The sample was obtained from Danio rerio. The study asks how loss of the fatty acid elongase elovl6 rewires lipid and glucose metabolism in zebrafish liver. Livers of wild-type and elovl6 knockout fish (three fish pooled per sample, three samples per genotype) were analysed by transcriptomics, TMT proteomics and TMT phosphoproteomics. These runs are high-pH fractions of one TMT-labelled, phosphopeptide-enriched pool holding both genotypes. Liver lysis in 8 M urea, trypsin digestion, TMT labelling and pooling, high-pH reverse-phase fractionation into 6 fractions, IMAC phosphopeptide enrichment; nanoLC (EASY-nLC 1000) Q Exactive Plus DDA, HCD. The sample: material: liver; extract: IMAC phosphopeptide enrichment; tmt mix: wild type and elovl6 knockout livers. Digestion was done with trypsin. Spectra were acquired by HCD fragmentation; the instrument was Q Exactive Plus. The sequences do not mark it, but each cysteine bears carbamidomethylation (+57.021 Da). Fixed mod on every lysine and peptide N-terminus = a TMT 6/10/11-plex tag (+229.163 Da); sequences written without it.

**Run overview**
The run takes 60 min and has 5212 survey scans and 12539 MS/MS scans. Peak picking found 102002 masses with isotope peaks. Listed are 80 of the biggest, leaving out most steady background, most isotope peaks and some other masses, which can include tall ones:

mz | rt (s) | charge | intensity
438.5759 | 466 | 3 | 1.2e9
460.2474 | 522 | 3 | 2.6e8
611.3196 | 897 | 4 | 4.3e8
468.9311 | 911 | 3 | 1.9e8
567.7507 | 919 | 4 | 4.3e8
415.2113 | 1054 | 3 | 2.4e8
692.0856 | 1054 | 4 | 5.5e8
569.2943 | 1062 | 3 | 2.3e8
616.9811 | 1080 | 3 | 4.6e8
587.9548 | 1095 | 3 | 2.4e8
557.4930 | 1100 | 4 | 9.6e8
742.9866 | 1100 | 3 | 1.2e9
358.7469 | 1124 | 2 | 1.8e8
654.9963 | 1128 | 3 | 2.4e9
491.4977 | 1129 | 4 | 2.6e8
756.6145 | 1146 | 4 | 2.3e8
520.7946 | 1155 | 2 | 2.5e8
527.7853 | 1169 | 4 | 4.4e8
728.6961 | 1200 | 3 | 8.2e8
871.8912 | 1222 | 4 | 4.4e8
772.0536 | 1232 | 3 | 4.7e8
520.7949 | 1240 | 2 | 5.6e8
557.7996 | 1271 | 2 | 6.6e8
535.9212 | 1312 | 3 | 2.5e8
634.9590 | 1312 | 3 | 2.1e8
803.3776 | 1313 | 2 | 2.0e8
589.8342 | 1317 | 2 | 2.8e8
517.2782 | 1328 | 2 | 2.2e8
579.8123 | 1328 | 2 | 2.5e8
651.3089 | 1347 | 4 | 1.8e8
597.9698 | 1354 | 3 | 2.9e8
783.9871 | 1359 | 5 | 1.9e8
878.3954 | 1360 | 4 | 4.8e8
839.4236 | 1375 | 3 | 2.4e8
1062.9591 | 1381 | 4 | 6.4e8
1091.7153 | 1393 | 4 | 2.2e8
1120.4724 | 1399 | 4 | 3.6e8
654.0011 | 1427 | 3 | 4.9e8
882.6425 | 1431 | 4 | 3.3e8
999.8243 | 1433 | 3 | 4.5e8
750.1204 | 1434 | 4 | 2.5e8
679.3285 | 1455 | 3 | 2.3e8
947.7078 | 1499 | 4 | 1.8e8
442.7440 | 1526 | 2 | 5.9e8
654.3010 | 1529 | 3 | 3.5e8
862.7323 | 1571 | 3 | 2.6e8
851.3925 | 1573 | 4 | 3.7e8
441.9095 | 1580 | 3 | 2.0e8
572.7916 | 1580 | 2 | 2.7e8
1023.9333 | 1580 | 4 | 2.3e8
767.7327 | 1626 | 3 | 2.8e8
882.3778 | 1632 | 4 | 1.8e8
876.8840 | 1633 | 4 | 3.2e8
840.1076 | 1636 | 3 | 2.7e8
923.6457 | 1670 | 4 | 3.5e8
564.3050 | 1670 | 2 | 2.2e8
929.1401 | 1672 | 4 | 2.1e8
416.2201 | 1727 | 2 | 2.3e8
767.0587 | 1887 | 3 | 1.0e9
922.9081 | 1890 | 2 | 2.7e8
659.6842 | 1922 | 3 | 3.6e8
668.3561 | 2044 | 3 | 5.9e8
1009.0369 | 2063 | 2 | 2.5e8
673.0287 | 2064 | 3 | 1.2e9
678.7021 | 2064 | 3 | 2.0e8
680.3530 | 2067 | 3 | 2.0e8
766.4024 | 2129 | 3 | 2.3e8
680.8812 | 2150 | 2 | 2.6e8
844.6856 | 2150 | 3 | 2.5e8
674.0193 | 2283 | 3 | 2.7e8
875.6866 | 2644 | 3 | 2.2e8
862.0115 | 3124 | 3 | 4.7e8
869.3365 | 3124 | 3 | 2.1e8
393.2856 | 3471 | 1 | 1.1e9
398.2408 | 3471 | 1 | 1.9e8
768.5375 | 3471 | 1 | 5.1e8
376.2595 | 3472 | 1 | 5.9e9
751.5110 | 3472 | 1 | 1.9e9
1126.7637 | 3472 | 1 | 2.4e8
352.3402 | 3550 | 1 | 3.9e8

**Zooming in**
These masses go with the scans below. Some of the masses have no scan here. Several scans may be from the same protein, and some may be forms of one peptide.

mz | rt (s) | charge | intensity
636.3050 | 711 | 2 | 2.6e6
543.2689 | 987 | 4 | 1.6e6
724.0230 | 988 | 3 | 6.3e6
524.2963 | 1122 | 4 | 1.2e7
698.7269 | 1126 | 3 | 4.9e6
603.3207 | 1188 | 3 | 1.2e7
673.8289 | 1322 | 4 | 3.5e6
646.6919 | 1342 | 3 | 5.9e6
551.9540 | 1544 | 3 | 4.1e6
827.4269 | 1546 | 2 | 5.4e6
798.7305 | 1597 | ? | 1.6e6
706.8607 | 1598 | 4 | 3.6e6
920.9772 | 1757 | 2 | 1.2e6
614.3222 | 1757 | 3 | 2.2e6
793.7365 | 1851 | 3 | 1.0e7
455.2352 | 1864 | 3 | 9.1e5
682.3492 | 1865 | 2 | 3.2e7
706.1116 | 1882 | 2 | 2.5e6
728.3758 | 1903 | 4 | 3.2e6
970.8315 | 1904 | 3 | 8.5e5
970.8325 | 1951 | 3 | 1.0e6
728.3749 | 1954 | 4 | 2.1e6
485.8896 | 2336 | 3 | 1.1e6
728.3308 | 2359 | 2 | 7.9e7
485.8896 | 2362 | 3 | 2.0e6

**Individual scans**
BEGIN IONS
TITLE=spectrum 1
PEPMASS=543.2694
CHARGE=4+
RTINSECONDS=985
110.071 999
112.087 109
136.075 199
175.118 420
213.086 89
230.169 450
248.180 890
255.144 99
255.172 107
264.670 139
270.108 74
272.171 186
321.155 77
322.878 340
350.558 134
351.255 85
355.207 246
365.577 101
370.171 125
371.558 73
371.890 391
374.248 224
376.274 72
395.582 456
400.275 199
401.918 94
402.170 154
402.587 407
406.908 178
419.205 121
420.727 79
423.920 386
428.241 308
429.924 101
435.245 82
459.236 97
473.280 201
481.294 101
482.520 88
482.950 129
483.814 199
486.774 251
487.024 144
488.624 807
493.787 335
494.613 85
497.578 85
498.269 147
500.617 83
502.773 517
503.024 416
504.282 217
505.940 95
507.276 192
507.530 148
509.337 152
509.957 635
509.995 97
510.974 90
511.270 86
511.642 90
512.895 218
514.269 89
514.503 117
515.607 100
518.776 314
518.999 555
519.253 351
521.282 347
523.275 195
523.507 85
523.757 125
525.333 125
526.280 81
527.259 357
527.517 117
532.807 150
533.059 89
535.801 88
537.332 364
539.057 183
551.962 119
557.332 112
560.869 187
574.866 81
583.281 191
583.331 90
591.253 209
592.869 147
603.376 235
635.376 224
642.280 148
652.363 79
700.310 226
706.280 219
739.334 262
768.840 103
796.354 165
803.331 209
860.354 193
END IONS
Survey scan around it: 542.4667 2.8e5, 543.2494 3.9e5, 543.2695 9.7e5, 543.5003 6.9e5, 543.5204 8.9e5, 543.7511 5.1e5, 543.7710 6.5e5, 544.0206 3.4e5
Sequences that fit:
  KRPGS[+79.9663]M[+15.9949]VGPDGDM[+15.9949]PR 0.90
Source protein: Rho GTPase-activating protein 17 (arhgap17a, F1R7M1)
Fragment ions: 112.09 imm. R-NH3, 175.12 y1, 230.17 intact tag, 255.14 y2-NH3, 272.17 y2, 355.21 y3-CH4SO, 370.17 y7-CH4SO 2+, 402.17 y7 2+, 419.21 y3, 483.81 b5-H3PO4 2+, 518.78 p-H3PO4 4+, 527.26 y5-CH4SO, 532.81 b5 2+, 557.33 b6-H3PO4 2+, 591.25 y5, 635.38 b8-H3PO4 2+, 642.28 y6-CH4SO, 706.28 y6, 739.33 y7-CH4SO, 796.35 y8-CH4SO, 803.33 y7, 860.35 y8

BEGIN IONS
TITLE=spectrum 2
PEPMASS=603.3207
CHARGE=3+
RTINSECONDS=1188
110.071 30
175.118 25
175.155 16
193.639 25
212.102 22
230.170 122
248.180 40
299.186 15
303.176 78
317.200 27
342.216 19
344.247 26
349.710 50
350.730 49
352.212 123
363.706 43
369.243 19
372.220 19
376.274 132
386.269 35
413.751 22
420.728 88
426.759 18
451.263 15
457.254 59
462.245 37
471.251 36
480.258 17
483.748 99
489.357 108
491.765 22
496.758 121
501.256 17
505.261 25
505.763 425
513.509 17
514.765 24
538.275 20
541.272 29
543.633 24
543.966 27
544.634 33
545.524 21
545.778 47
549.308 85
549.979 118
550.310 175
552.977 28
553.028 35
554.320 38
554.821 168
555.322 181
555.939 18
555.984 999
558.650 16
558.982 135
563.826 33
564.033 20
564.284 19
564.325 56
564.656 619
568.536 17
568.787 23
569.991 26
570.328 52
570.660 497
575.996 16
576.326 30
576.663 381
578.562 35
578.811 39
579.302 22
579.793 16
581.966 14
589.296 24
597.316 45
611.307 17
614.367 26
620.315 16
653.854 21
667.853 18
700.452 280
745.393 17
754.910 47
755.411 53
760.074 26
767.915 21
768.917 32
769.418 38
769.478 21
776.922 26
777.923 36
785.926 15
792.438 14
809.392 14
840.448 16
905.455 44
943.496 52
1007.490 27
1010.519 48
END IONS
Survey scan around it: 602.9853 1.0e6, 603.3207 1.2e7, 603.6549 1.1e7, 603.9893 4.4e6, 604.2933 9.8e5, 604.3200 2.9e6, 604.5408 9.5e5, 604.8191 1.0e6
Sequences that fit:
  RPNENTS[+79.9663]PNLK 0.90
  RPNENT[+79.9663]SPNLK 0.05
Localization is not certain.
Source protein: E3 ubiquitin-protein ligase rnf213-alpha-like isoform X1 (LOC100537840, A0AC58J3W9)
Fragment ions for the first candidate: 193.64 b1 2+, 230.17 intact tag, 299.19 b3 2+, 342.22 y4-NH3 2+, 350.73 y4 2+, 363.71 b4 2+, 376.27 y1, 386.27 b1, 420.73 b5 2+, 462.25 b6-H2O 2+, 471.25 b6 2+, 489.36 y2, 505.76 b7-H3PO4 2+, 570.66 p-H3PO4 3+, 597.32 p-H2O 3+, 611.31 b9-H3PO4 2+, 667.85 b10-H3PO4 2+, 700.45 y4, 769.48 y5-H3PO4, 840.45 b5, 1010.52 b7-H3PO4

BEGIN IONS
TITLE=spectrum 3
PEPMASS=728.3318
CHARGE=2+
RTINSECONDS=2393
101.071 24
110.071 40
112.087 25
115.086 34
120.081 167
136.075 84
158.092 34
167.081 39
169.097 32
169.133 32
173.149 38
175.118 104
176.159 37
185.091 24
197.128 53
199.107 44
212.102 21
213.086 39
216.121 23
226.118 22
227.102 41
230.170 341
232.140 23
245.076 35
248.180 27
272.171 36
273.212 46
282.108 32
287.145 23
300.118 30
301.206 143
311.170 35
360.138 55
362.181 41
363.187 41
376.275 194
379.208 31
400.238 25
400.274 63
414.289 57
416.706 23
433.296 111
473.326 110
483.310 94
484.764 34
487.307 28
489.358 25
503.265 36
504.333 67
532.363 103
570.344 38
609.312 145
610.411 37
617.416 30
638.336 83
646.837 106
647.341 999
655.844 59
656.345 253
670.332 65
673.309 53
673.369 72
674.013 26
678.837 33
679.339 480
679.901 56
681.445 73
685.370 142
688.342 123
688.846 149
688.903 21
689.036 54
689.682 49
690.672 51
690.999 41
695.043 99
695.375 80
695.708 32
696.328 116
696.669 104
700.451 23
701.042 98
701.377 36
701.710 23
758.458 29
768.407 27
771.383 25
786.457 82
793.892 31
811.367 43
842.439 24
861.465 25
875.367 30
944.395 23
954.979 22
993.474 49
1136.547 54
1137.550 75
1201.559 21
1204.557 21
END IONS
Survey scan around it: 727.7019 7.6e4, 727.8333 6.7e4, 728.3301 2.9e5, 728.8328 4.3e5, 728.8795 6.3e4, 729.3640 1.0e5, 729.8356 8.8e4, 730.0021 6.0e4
Sequences that fit:
  AIS[+79.9663]SDM[+15.9949]FFGR 0.98
Source protein: ADP-ribosylation factor GTPase-activating protein 2 (arfgap2, A0A8M2B5S0)
Fragment ions: 112.09 imm. R-NH3, 120.08 imm. F, 158.09 y1-NH3, 175.12 y1, 230.17 intact tag, 232.14 y2, 273.21 a1, 301.21 b1, 362.18 y3-NH3, 379.21 y3, 414.29 b2, 483.31 b3-H3PO4, 570.34 b4-H3PO4, 609.31 y5-CH4SO, 673.31 y5, 679.34 p-H3PO4 2+, 685.37 b5-H3PO4, 696.33 p-CH4SO 2+, 811.37 y7-CH4SO, 875.37 y7, 944.40 y8-H3PO4

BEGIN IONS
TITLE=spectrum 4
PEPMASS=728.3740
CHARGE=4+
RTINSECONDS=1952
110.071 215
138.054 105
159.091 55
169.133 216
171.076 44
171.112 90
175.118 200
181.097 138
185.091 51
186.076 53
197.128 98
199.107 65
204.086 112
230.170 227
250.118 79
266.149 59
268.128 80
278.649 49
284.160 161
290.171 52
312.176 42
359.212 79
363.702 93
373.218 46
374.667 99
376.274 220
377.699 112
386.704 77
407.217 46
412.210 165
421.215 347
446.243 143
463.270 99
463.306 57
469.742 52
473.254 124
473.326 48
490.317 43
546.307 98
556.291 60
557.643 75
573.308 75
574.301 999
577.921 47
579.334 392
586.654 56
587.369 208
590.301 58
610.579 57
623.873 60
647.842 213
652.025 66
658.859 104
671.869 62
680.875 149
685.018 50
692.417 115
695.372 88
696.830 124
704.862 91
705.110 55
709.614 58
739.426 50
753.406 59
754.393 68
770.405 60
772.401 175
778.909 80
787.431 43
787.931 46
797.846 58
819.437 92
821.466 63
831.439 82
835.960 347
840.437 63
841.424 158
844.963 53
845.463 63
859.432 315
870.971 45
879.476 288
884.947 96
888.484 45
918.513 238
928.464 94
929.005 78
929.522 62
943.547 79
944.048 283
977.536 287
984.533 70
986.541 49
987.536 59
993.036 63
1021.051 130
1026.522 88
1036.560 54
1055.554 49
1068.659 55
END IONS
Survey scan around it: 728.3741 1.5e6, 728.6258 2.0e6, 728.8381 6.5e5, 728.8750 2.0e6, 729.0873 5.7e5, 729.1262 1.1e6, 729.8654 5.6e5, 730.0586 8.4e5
Sequences that fit:
  ESQPTSPVSPDNKS[+79.9663]PELPGLHR 0.99
Source protein: Intermembrane lipid transfer protein VPS13D isoform X1 (vps13d, A0AB32TJB7)
Fragment ions: 110.07 imm. H, 169.13 internal PV-CO, 171.11 internal GL, 175.12 y1, 181.10 internal PT-H2O, 185.09 internal SP, 197.13 internal PV, 199.11 internal PT, 230.17 intact tag, 266.15 internal SPV-H2O, 284.16 internal SPV, 290.17 y5 2+, 312.18 y2, 359.21 b1, 446.24 b2, 546.31 a3, 556.29 b3-H2O, 574.30 b3, 579.33 y5, 590.30 y13 3+, 692.42 y6, 754.39 b5-H2O, 772.40 b5, 778.91 y11 2+, 787.43 y12-H3PO4 2+, 787.93 y12-H3PO4 2+ isotope, 821.47 y7, 831.44 a6, 835.96 y13-H3PO4 2+, 841.42 b6-H2O, 859.43 b6, 879.48 y14-H3PO4 2+, 884.95 y13 2+, 918.51 y8, 928.46 y14 2+, 929.01 y15-H3PO4 2+, 977.54 y16-H3PO4 2+, 987.54 y9-H3PO4, 1021.05 y17-H3PO4 2+, 1026.52 y16 2+, 1055.55 b8

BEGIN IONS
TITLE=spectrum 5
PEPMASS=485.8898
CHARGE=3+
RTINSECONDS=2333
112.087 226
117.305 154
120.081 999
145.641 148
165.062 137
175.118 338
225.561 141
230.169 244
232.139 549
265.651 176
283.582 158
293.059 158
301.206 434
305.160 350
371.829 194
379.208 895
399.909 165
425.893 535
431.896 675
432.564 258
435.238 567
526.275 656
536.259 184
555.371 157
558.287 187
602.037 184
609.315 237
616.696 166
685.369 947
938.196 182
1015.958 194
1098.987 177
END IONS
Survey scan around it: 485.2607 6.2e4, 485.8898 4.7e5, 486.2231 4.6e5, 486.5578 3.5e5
Same neutral mass as scan 3, in a different charge state. A modification may sit on another residue here, which would move the fragments between the two sites. Recurring here: scan 3's b1, y1, y2 and y3.
Sequences that fit:
  AISS[+79.9663]DM[+15.9949]FFGR 0.70
  AIS[+79.9663]SDM[+15.9949]FFGR 0.30
Localization is not certain.
Source protein: ADP-ribosylation factor GTPase-activating protein 2 (arfgap2, A0A8M2B5S0)
Fragment ions for the first candidate: 112.09 imm. R-NH3, 120.08 imm. F, 175.12 y1, 230.17 intact tag, 232.14 y2, 301.21 b1, 379.21 y3, 526.28 y4, 609.32 y5-CH4SO, 685.37 b5-H3PO4

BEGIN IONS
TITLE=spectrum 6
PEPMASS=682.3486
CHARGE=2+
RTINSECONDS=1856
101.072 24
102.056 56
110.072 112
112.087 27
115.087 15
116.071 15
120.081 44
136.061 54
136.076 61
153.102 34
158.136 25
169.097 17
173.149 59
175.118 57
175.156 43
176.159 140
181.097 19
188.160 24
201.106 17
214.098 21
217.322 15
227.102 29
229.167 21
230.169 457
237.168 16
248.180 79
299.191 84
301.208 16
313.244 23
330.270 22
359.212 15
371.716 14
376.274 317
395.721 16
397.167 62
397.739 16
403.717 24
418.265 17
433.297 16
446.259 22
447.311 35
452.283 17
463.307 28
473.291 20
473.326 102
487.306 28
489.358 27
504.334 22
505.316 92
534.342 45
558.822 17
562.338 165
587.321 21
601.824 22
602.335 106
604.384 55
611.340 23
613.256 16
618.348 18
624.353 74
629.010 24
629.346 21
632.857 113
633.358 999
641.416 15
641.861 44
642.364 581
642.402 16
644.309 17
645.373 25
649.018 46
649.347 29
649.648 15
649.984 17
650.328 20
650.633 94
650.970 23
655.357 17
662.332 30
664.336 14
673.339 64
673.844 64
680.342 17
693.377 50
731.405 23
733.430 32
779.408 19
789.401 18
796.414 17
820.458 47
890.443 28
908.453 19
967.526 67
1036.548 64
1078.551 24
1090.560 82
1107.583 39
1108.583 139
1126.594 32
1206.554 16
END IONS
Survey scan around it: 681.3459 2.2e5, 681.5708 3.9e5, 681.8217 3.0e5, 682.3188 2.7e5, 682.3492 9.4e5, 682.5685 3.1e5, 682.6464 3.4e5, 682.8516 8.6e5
Sequences that fit:
  S[+79.9663]FSEVEK 0.99
Source protein: ADP-ribosylation factor GTPase-activating protein 2 (arfgap2, A0A8M2B5S0)
Fragment ions: 102.06 imm. E, 120.08 imm. F, 230.17 intact tag, 376.27 y1, 397.17 b1, 446.26 b2-H3PO4, 487.31 y2-H2O, 505.32 y2, 604.38 y3, 613.26 b3-H2O, 633.36 p-H3PO4 2+, 662.33 b4-H3PO4, 673.34 p-H2O 2+, 673.84 p-H2O 2+ isotope, 733.43 y4, 820.46 y5, 890.44 b6-H3PO4, 967.53 y6

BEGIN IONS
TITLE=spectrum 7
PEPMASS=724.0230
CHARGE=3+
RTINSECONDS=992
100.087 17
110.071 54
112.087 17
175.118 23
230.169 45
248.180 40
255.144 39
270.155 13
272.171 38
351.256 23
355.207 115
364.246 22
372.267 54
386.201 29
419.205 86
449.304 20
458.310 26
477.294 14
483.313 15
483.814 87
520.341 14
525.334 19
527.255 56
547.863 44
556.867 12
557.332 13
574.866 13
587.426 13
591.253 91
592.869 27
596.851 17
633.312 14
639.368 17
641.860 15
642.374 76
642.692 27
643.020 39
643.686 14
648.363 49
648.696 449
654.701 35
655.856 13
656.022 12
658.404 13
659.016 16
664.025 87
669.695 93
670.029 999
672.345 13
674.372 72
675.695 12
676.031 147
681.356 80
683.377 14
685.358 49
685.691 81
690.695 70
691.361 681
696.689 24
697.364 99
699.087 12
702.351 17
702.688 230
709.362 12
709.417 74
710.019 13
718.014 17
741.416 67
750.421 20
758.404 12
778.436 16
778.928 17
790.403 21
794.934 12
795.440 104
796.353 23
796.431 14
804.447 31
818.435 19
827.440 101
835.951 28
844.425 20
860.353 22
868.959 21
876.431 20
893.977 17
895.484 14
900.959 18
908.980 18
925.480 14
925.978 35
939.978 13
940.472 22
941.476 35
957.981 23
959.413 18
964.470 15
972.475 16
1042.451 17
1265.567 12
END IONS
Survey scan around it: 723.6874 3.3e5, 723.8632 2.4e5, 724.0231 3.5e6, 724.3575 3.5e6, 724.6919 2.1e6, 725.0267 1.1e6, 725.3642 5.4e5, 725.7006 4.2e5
The same neutral mass as scan 1, in a different charge state and at about the same time. The peaks in common include scan 1's y1, y2, y3, y5 and y8.
Sequences that fit:
  KRPGS[+79.9663]M[+15.9949]VGPDGDM[+15.9949]PR 0.99
Source protein: Rho GTPase-activating protein 17 (arhgap17a, F1R7M1)
Fragment ions: 112.09 imm. R-NH3, 175.12 y1, 230.17 intact tag, 255.14 y2-NH3, 272.17 y2, 355.21 y3-CH4SO, 372.27 b2 2+, 419.21 y3, 449.30 b4 2+, 483.81 b5-H3PO4 2+, 527.26 y5-CH4SO, 557.33 b6-H3PO4 2+, 587.43 b1, 591.25 y5, 655.86 b7 2+, 691.36 p-H3PO4 3+, 702.69 p-CH4SO 3+, 718.01 p-H2O 3+, 741.42 b10-H3PO4 2+, 790.40 b10 2+, 796.35 y8-CH4SO, 827.44 b12-H3PO4 2+, 860.35 y8, 876.43 b12 2+, 900.96 b13-H3PO4 2+, 959.41 y9, 1042.45 y10-CH4SO

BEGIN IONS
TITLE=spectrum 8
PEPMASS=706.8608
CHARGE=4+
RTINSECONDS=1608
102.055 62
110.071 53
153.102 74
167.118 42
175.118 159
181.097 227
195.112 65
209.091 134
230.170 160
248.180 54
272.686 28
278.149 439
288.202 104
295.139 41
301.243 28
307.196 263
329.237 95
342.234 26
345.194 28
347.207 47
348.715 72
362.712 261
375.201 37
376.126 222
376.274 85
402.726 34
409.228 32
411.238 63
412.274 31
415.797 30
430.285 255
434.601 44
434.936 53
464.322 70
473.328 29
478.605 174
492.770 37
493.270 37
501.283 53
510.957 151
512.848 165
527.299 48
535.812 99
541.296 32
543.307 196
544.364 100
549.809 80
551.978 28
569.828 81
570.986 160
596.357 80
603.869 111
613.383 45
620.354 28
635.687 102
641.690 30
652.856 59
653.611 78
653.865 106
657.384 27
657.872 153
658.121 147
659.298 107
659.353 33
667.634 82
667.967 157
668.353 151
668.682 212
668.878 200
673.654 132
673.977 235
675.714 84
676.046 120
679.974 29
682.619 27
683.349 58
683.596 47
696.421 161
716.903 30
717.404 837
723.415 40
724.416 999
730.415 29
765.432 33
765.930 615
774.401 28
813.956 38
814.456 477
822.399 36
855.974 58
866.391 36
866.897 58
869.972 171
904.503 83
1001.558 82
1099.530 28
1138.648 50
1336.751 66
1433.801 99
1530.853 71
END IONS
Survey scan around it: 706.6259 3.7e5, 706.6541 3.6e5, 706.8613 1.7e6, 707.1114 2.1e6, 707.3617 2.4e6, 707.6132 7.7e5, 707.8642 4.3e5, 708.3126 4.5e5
Sequences that fit:
  VTPS[+79.9663]QPPT[+79.9663]PPPPTPSSTKPHR 0.98
Source protein: Intermembrane lipid transfer protein VPS13D isoform X1 (vps13d, A0AB32TJB7)
Fragment ions: 110.07 imm. H, 167.12 internal PP-CO, 175.12 y1, 195.11 internal PP, 230.17 intact tag, 301.24 a1, 329.24 b1, 376.13 internal PPT[+79.9663], 409.23 y3, 412.27 b2-H2O, 430.29 b2, 478.61 y11 3+, 510.96 y12 3+, 543.31 y13 3+, 569.83 y8 2+, 596.36 b4-H3PO4, 620.35 y9 2+, 668.35 y16 3+, 668.68 y16 3+ isotope, 668.88 y10 2+, 717.40 y11 2+, 724.42 b5-H3PO4, 765.93 y12 2+, 814.46 y13 2+, 822.40 b5, 855.97 y14-H3PO4 2+, 904.50 y15-H3PO4 2+, 1099.53 b8-H3PO4, 1138.65 y8, 1336.75 y10, 1433.80 y11, 1530.85 y12

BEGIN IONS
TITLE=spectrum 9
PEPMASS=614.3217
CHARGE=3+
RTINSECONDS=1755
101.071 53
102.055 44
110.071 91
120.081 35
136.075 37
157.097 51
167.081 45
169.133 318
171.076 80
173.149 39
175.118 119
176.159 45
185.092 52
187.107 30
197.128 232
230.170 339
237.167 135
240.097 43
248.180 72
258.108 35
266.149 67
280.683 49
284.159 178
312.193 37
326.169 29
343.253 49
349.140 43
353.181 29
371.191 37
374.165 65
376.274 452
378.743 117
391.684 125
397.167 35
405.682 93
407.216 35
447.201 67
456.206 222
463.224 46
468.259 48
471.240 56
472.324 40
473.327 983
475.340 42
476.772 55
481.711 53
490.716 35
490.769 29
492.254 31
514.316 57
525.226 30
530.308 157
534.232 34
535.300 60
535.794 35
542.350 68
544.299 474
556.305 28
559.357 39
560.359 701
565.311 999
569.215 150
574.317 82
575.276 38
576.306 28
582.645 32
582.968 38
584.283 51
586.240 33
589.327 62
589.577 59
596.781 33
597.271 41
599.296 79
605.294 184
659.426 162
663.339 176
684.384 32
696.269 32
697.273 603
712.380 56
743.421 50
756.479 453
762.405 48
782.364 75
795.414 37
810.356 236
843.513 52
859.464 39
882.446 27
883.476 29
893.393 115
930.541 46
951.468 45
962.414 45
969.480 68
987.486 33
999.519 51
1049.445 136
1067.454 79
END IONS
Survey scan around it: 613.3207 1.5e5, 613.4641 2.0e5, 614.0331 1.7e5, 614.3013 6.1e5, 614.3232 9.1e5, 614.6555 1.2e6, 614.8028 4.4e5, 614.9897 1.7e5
Sequences that fit:
  S[+79.9663]GDQITSSPVSPK 0.99
Source protein: Inositol hexakisphosphate and diphosphoinositol-pentakisphosphate kinase (ppip5k2, A0A8M3BCT9)
Fragment ions: 101.07 imm. Q, 157.10 internal SP-CO, 167.08 internal SP-H2O, 169.13 internal PV-CO, 185.09 internal SP, 187.11 internal VS, 197.13 internal PV, 230.17 intact tag, 237.17 y2 2+, 266.15 internal SPV-H2O, 280.68 y3 2+, 284.16 internal SPV, 371.19 internal SSPV, 376.27 y1, 378.74 y5 2+, 397.17 b1, 471.24 b3-H3PO4, 473.33 y2, 542.35 y3-H2O, 560.36 y3, 569.22 b3, 599.30 b4-H3PO4, 659.43 y4, 697.27 b4, 712.38 b5-H3PO4, 756.48 y5, 782.36 a5, 810.36 b5, 843.51 y6, 893.39 b6-H2O, 930.54 y7, 987.49 b8-H3PO4, 1067.45 b8-H2O

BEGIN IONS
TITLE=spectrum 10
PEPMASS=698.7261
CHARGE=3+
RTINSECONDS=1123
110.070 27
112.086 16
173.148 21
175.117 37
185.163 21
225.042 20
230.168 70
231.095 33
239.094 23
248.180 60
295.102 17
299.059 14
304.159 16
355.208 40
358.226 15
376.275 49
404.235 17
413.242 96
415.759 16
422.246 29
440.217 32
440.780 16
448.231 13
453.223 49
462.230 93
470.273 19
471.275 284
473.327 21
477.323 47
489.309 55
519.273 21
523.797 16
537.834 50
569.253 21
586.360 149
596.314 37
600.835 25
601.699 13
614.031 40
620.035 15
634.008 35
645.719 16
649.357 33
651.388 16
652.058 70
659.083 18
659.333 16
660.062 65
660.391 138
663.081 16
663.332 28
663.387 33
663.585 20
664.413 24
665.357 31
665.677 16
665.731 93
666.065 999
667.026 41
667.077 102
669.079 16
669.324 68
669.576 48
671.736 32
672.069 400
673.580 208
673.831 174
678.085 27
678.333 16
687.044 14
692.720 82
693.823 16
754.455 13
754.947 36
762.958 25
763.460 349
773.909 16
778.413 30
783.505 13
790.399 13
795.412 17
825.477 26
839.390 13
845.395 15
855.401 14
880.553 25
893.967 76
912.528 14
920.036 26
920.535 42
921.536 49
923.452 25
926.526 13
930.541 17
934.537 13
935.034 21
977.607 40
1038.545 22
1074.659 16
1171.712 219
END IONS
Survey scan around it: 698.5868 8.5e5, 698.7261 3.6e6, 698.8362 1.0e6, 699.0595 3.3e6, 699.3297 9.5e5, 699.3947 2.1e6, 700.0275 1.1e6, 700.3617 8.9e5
Sequences that fit:
  TGT[+79.9663]PTRPPPPPPGKR 0.75
  T[+79.9663]GTPTRPPPPPPGKR 0.25
Localization is not certain.
Source protein: Epidermal growth factor receptor substrate 15 isoform X1 (eps15, A0ACD6B674)
Fragment ions for the first candidate: 112.09 imm. R-NH3, 175.12 y1, 230.17 intact tag, 355.21 internal PTR, 413.24 b6-H3PO4 2+, 440.78 y6 2+, 453.22 b6-H2O 2+, 462.23 b6 2+, 471.28 b3-H3PO4, 489.31 y7 2+, 537.83 y8 2+, 569.25 b3, 586.36 y9 2+, 664.41 y10 2+, 666.07 p-H3PO4 3+, 692.72 p-H2O 3+, 754.46 y12-H2O 2+, 754.95 y12-NH3 2+, 763.46 y12 2+, 783.51 y5, 825.48 b6-H3PO4, 880.55 y6, 923.45 b6, 977.61 y7, 1074.66 y8, 1171.71 y9

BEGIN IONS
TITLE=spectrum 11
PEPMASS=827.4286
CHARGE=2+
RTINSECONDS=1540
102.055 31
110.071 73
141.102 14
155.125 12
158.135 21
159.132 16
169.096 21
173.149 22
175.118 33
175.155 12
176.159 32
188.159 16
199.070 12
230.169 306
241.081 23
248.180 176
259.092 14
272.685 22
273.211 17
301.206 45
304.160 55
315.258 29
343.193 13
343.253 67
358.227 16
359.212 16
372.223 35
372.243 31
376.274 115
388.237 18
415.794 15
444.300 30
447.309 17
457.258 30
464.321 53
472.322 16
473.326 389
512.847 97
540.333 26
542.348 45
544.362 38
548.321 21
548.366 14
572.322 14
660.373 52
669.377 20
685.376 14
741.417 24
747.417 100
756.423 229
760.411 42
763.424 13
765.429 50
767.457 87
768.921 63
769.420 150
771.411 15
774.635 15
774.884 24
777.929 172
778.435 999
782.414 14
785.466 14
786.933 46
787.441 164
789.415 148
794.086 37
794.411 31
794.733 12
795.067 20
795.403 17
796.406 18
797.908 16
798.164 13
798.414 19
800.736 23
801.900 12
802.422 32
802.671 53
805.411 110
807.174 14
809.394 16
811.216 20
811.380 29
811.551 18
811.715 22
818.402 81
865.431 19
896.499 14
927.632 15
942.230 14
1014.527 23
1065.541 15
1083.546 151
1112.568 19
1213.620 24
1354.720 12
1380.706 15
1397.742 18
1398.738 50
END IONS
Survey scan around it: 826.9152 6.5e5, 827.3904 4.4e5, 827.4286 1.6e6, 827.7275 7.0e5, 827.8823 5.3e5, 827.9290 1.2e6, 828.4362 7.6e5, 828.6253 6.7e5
Sequences that fit:
  LTSEEPQS[+79.9663]PK 0.99
Source protein: ADP-ribosylation factor GTPase-activating protein 2 (arfgap2, A0A8M2B5S0)
Fragment ions: 102.06 imm. E, 230.17 intact tag, 315.26 a1, 343.25 b1, 376.27 y1, 444.30 b2, 473.33 y2, 542.35 y3-H3PO4, 660.37 b4, 767.46 y5-H3PO4, 771.41 b5-H2O, 778.44 p-H3PO4 2+, 789.42 b5, 865.43 y5, 896.50 y6-H3PO4, 1014.53 b7, 1083.55 b8-H3PO4, 1112.57 y8-H3PO4, 1213.62 y9-H3PO4

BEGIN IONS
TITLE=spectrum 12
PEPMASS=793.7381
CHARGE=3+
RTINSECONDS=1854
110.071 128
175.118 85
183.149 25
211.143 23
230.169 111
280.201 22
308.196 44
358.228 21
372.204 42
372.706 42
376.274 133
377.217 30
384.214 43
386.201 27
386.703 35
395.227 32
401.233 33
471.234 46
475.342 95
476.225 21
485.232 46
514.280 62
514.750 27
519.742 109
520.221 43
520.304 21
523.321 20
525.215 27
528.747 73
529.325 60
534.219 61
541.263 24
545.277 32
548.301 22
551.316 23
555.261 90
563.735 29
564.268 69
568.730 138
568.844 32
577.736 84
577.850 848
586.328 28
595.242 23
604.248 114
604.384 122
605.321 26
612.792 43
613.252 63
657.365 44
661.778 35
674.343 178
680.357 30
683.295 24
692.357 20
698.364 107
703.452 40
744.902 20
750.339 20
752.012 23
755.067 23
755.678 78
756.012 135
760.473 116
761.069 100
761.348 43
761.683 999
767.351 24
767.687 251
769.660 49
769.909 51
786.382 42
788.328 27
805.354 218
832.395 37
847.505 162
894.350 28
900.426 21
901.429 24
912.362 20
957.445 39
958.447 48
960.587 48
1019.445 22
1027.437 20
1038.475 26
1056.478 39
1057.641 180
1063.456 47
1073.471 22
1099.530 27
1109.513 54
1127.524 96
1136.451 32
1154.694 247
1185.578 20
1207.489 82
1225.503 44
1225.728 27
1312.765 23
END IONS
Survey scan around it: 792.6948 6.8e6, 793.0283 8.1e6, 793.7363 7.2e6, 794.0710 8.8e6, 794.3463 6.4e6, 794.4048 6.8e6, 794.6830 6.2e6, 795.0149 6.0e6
Sequences that fit:
  TNS[+79.9663]GSSSHSAPPLSGVEVK 0.40
  TNSGS[+79.9663]SSHSAPPLSGVEVK 0.20
  T[+79.9663]NSGSSSHSAPPLSGVEVK 0.15
  TNSGSS[+79.9663]SHSAPPLSGVEVK 0.15
Localization is not certain.
Source protein: Intermembrane lipid transfer protein VPS13D isoform X1 (vps13d, A0AB32TJB7)
Fragment ions for the first candidate: 110.07 imm. H, 183.15 internal PL-CO, 211.14 internal PL, 230.17 intact tag, 308.20 internal PPL, 376.27 y1, 395.23 internal PPLS, 475.34 y2, 485.23 b8-H3PO4 2+, 514.28 b3-H3PO4, 525.22 b8-H2O 2+, 528.75 b9-H3PO4 2+, 529.33 y8 2+, 534.22 b8 2+, 551.32 internal PPLSGV, 564.27 b10-H3PO4 2+, 568.73 b9-H2O 2+, 568.84 y9-H2O 2+, 577.74 b9 2+, 577.85 y9 2+, 604.25 b10-H2O 2+, 604.38 y3, 612.79 b11-H3PO4 2+, 613.25 b10 2+, 661.78 b11 2+, 703.45 y4, 760.47 y5, 761.07 p-H3PO4 3+, 832.40 b7-H3PO4, 847.51 y6, 912.36 b7-H2O, 960.59 y7, 1056.48 b9-H3PO4, 1057.64 y8, 1127.52 b10-H3PO4, 1136.45 b9-H2O, 1154.69 y9, 1207.49 b10-H2O, 1225.50 b10, 1225.73 y10, 1312.77 y11

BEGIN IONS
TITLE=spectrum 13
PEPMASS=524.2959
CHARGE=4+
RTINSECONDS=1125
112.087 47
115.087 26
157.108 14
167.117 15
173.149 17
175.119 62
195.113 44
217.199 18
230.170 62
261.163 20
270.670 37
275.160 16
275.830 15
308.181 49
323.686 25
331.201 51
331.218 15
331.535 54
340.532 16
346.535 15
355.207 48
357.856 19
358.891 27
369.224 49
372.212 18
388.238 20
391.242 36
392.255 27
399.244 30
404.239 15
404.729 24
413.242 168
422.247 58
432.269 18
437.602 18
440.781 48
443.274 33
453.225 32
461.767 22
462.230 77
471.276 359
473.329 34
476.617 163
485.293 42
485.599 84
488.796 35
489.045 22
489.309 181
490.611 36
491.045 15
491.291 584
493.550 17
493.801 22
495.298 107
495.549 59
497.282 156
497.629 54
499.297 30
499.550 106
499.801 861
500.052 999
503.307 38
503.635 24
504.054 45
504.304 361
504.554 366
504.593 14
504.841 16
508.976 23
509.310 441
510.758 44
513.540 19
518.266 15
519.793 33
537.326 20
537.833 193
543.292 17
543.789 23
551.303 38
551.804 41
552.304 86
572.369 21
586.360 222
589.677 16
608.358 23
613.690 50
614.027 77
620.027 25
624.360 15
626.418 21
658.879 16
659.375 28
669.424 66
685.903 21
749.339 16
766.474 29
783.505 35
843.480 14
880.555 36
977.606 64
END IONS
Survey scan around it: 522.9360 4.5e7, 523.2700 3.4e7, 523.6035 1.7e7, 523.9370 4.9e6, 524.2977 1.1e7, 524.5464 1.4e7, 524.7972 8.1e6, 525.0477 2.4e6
Sequences that fit:
  TGT[+79.9663]PTRPPPPPPGKR 0.98
Source protein: Epidermal growth factor receptor substrate 15 isoform X1 (eps15, A0ACD6B674)
Fragment ions: 112.09 imm. R-NH3, 157.11 y1-H2O, 175.12 y1, 230.17 intact tag, 331.22 b1, 355.21 internal PTR, 358.89 y8 3+, 388.24 b2, 391.24 y9 3+, 392.26 y5 2+, 413.24 b6-H3PO4 2+, 432.27 y6-NH3 2+, 440.78 y6 2+, 443.27 y10 3+, 453.23 b6-H2O 2+, 461.77 b7-H3PO4 2+, 462.23 b6 2+, 471.28 b3-H3PO4, 489.31 y7 2+, 499.80 p-H3PO4 4+, 500.05 p-H3PO4 4+ isotope, 509.31 y12 3+, 510.76 b7 2+, 519.79 p-H2O 4+, 537.83 y8 2+, 543.29 internal PPPPPG, 572.37 y3-NH3, 586.36 y9 2+, 669.42 y4-NH3, 749.34 b5-H2O, 766.47 y5-NH3, 783.51 y5, 880.56 y6, 977.61 y7

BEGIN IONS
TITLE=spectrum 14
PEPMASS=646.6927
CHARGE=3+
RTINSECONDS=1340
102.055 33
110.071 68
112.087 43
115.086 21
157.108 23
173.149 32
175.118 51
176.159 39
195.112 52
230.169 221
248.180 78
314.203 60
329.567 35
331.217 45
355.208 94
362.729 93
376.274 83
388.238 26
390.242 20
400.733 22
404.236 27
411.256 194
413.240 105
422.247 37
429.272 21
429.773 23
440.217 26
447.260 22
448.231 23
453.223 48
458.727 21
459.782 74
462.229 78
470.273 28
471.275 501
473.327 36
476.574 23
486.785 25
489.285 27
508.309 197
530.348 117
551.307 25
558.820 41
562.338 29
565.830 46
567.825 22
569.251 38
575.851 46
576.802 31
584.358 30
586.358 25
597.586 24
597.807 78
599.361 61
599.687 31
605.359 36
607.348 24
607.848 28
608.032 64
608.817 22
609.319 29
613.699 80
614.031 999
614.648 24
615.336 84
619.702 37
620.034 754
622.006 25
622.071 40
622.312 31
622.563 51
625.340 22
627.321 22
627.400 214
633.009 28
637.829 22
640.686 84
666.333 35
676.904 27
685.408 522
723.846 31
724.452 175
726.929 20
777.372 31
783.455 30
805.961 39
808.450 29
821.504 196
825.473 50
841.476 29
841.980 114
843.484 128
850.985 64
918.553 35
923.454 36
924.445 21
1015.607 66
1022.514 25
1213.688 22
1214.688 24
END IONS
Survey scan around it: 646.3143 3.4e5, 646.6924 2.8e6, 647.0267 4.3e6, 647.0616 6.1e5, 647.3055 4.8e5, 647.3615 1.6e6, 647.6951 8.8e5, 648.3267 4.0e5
Relative to scan 13, the neutral mass is about 156.10 Da lighter. The peaks in common include that scan's b1, b2 and b6 2+. Shifted by that mass, divided by the ion's charge: that scan's y5 to 627.40 (y4 here), y5 2+ to 314.20 (y4 2+ here), y6 to 724.45 (y5 here), y6 2+ to 362.73 (y5 2+ here), y7 to 821.50 (y6 here).
Sequences that fit:
  TGT[+79.9663]PTRPPPPPPGK 0.99
Source protein: Epidermal growth factor receptor substrate 15 isoform X1 (eps15, A0ACD6B674)
Fragment ions: 112.09 imm. R-NH3, 195.11 internal PP, 230.17 intact tag, 314.20 y4 2+, 331.22 b1, 355.21 internal PTR, 362.73 y5 2+, 376.27 y1, 388.24 b2, 411.26 y6 2+, 413.24 b6-H3PO4 2+, 453.22 b6-H2O 2+, 459.78 y7 2+, 462.23 b6 2+, 471.28 b3-H3PO4, 508.31 y8 2+, 530.35 y3, 558.82 b9-H3PO4 2+, 569.25 b3, 586.36 y9 2+, 607.35 b10-H3PO4 2+, 607.85 b10-H3PO4 2+ isotope, 614.03 p-H3PO4 3+, 627.40 y4, 640.69 p-H2O 3+, 685.41 y11 2+, 724.45 y5, 726.93 y12-H3PO4 2+, 821.50 y6, 825.47 b6-H3PO4, 918.55 y7, 923.45 b6, 1015.61 y8, 1213.69 b10-H3PO4, 1214.69 b10-H3PO4 isotope

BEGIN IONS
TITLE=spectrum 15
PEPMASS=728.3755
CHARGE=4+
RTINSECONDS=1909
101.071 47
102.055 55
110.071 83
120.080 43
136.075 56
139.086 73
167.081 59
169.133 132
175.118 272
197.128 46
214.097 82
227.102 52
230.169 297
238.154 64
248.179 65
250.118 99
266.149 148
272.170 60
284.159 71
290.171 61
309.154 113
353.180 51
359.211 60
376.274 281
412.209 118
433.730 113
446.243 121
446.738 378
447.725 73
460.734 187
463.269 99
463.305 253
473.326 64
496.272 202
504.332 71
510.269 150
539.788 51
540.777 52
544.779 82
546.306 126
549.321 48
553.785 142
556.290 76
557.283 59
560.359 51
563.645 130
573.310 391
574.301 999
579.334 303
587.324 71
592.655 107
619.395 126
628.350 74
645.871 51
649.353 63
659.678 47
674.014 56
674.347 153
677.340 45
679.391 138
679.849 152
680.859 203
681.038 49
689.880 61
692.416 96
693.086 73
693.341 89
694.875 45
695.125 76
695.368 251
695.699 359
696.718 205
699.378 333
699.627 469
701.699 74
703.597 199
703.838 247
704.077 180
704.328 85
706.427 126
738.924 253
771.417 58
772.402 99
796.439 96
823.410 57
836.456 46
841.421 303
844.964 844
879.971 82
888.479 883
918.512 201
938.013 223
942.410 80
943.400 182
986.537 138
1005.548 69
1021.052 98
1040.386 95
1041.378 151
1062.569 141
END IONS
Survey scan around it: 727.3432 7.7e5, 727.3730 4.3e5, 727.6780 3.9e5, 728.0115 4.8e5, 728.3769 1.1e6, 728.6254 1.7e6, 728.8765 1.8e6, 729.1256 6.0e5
Same precursor as scan 4. A modification may sit on another residue here, which would move the fragments between the two sites. Recurring here: scan 4's b2, b3, b5, y1, y5, y5 2+, y6 and y8.
Sequences that fit:
  ESQPTS[+79.9663]PVSPDNKSPELPGLHR 0.98
Source protein: Intermembrane lipid transfer protein VPS13D isoform X1 (vps13d, A0AB32TJB7)
Fragment ions: 101.07 imm. Q, 102.06 imm. E, 110.07 imm. H, 175.12 y1, 230.17 intact tag, 266.15 internal PVS-H2O, 284.16 internal PVS, 290.17 y5 2+, 359.21 b1, 446.24 b2, 546.31 a3, 556.29 b3-H2O, 563.65 y13 3+, 574.30 b3, 579.33 y5, 592.66 y14 3+, 692.42 y6, 738.92 y11 2+, 771.42 internal PDNKS, 772.40 b5, 796.44 y12 2+, 836.46 y13-NH3 2+, 841.42 b6-H3PO4, 844.96 y13 2+, 879.97 y14-NH3 2+, 888.48 y14 2+, 918.51 y8, 938.01 y15 2+, 986.54 y16 2+, 1005.55 y9, 1021.05 y17-H3PO4 2+

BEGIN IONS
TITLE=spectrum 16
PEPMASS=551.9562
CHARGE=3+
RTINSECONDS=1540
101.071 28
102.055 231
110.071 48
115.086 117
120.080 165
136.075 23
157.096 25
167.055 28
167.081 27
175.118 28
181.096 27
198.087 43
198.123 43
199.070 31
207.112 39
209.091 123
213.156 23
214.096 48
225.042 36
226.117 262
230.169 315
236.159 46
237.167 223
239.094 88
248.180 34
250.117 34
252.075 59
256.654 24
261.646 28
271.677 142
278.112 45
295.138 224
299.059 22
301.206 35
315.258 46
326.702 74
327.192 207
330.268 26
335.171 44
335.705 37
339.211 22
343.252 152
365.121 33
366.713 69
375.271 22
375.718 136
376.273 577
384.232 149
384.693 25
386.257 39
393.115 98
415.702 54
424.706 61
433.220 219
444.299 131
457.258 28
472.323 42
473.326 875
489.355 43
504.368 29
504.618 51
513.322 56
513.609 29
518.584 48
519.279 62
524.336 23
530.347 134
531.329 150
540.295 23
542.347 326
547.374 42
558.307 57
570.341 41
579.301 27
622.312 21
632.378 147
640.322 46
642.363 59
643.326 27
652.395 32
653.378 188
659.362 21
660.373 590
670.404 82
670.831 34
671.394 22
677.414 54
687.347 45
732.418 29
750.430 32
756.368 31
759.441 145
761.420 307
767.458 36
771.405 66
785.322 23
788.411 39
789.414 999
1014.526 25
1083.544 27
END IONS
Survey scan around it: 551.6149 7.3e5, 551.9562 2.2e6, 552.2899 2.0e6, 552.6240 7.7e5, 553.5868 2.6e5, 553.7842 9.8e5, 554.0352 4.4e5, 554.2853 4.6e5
The same neutral mass as scan 11, in a different charge state and at about the same time. Shared peaks include that scan's b1, b2, b4, b5, b7, y1 and y2.
Sequences that fit:
  LTSEEPQS[+79.9663]PK 0.99
Source protein: ADP-ribosylation factor GTPase-activating protein 2 (arfgap2, A0A8M2B5S0)
Fragment ions: 101.07 imm. Q, 102.06 imm. E, 198.12 internal PQ-CO, 226.12 internal PQ, 230.17 intact tag, 237.17 y2 2+, 271.68 y3-H3PO4 2+, 315.26 a1, 335.71 y4-H3PO4 2+, 343.25 b1, 376.27 y1, 384.23 y5-H3PO4 2+, 384.69 y4 2+, 393.12 internal PQS[+79.9663], 424.71 y5-NH3 2+, 433.22 y5 2+, 444.30 b2, 473.33 y2, 513.32 b3-H2O, 531.33 b3, 542.35 y3-H3PO4, 622.31 y3-H2O, 632.38 a4, 640.32 y3, 642.36 b4-H2O, 660.37 b4, 670.40 y4-H3PO4, 761.42 a5, 767.46 y5-H3PO4, 771.41 b5-H2O, 789.41 b5, 1014.53 b7, 1083.54 b8-H3PO4

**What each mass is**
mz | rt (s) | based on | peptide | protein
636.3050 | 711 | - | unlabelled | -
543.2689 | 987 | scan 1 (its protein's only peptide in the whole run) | KRPGS[+79.9663]M[+15.9949]VGPDGDM[+15.9949]PR | arhgap17a (rests on one peptide)
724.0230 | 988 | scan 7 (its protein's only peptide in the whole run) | KRPGS[+79.9663]M[+15.9949]VGPDGDM[+15.9949]PR | arhgap17a (rests on one peptide)
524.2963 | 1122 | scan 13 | TGT[+79.9663]PTRPPPPPPGKR | eps15
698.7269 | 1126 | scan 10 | TGT[+79.9663]PTRPPPPPPGKR (site uncertain) | eps15
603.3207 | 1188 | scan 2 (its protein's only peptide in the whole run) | RPNENTS[+79.9663]PNLK (site uncertain) | E3 ubiquitin-protein ligase rnf213-alpha-like isoform X1 (A0AC58J3W9) (rests on one peptide)
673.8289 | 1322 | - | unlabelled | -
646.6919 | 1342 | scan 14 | TGT[+79.9663]PTRPPPPPPGK | eps15
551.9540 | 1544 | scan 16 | LTSEEPQS[+79.9663]PK | arfgap2
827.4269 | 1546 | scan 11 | LTSEEPQS[+79.9663]PK | arfgap2
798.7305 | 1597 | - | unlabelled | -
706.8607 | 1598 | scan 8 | VTPS[+79.9663]QPPT[+79.9663]PPPPTPSSTKPHR | vps13d
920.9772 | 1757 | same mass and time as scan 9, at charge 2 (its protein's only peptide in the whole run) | S[+79.9663]GDQITSSPVSPK | ppip5k2 (rests on one peptide)
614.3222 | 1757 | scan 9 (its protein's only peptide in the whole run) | S[+79.9663]GDQITSSPVSPK | ppip5k2 (rests on one peptide)
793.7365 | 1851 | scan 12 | TNS[+79.9663]GSSSHSAPPLSGVEVK (site uncertain) | vps13d
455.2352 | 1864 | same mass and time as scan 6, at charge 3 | S[+79.9663]FSEVEK | arfgap2
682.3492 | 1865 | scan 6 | S[+79.9663]FSEVEK | arfgap2
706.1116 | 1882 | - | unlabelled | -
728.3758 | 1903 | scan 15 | ESQPTS[+79.9663]PVSPDNKSPELPGLHR | vps13d
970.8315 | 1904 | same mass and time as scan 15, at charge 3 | ESQPTS[+79.9663]PVSPDNKSPELPGLHR | vps13d
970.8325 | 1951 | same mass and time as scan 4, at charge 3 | ESQPTSPVSPDNKS[+79.9663]PELPGLHR | vps13d
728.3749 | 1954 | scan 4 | ESQPTSPVSPDNKS[+79.9663]PELPGLHR | vps13d
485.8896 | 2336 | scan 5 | AISS[+79.9663]DM[+15.9949]FFGR (site uncertain) | arfgap2
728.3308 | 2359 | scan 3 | AIS[+79.9663]SDM[+15.9949]FFGR | arfgap2
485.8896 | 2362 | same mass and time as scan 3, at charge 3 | AIS[+79.9663]SDM[+15.9949]FFGR | arfgap2

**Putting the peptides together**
- Scans 3, 5, 6, 11 and 16: 3 peptides of ADP-ribosylation factor GTPase-activating protein 2 (arfgap2, A0A8M2B5S0). These scans cover residues 222-231, 265-271 and 460-469 of its 551 residues.
- Scans 4, 8, 12 and 15: 3 peptides of Intermembrane lipid transfer protein VPS13D isoform X1 (vps13d, A0AB32TJB7). These scans cover residues 1047-1068, 1575-1595 and 2708-2726 of its 4400 residues.
- Scans 10, 13 and 14: 2 peptides of Epidermal growth factor receptor substrate 15 isoform X1 (eps15, A0ACD6B674). These scans cover residues 920-934 of its 1039 residues.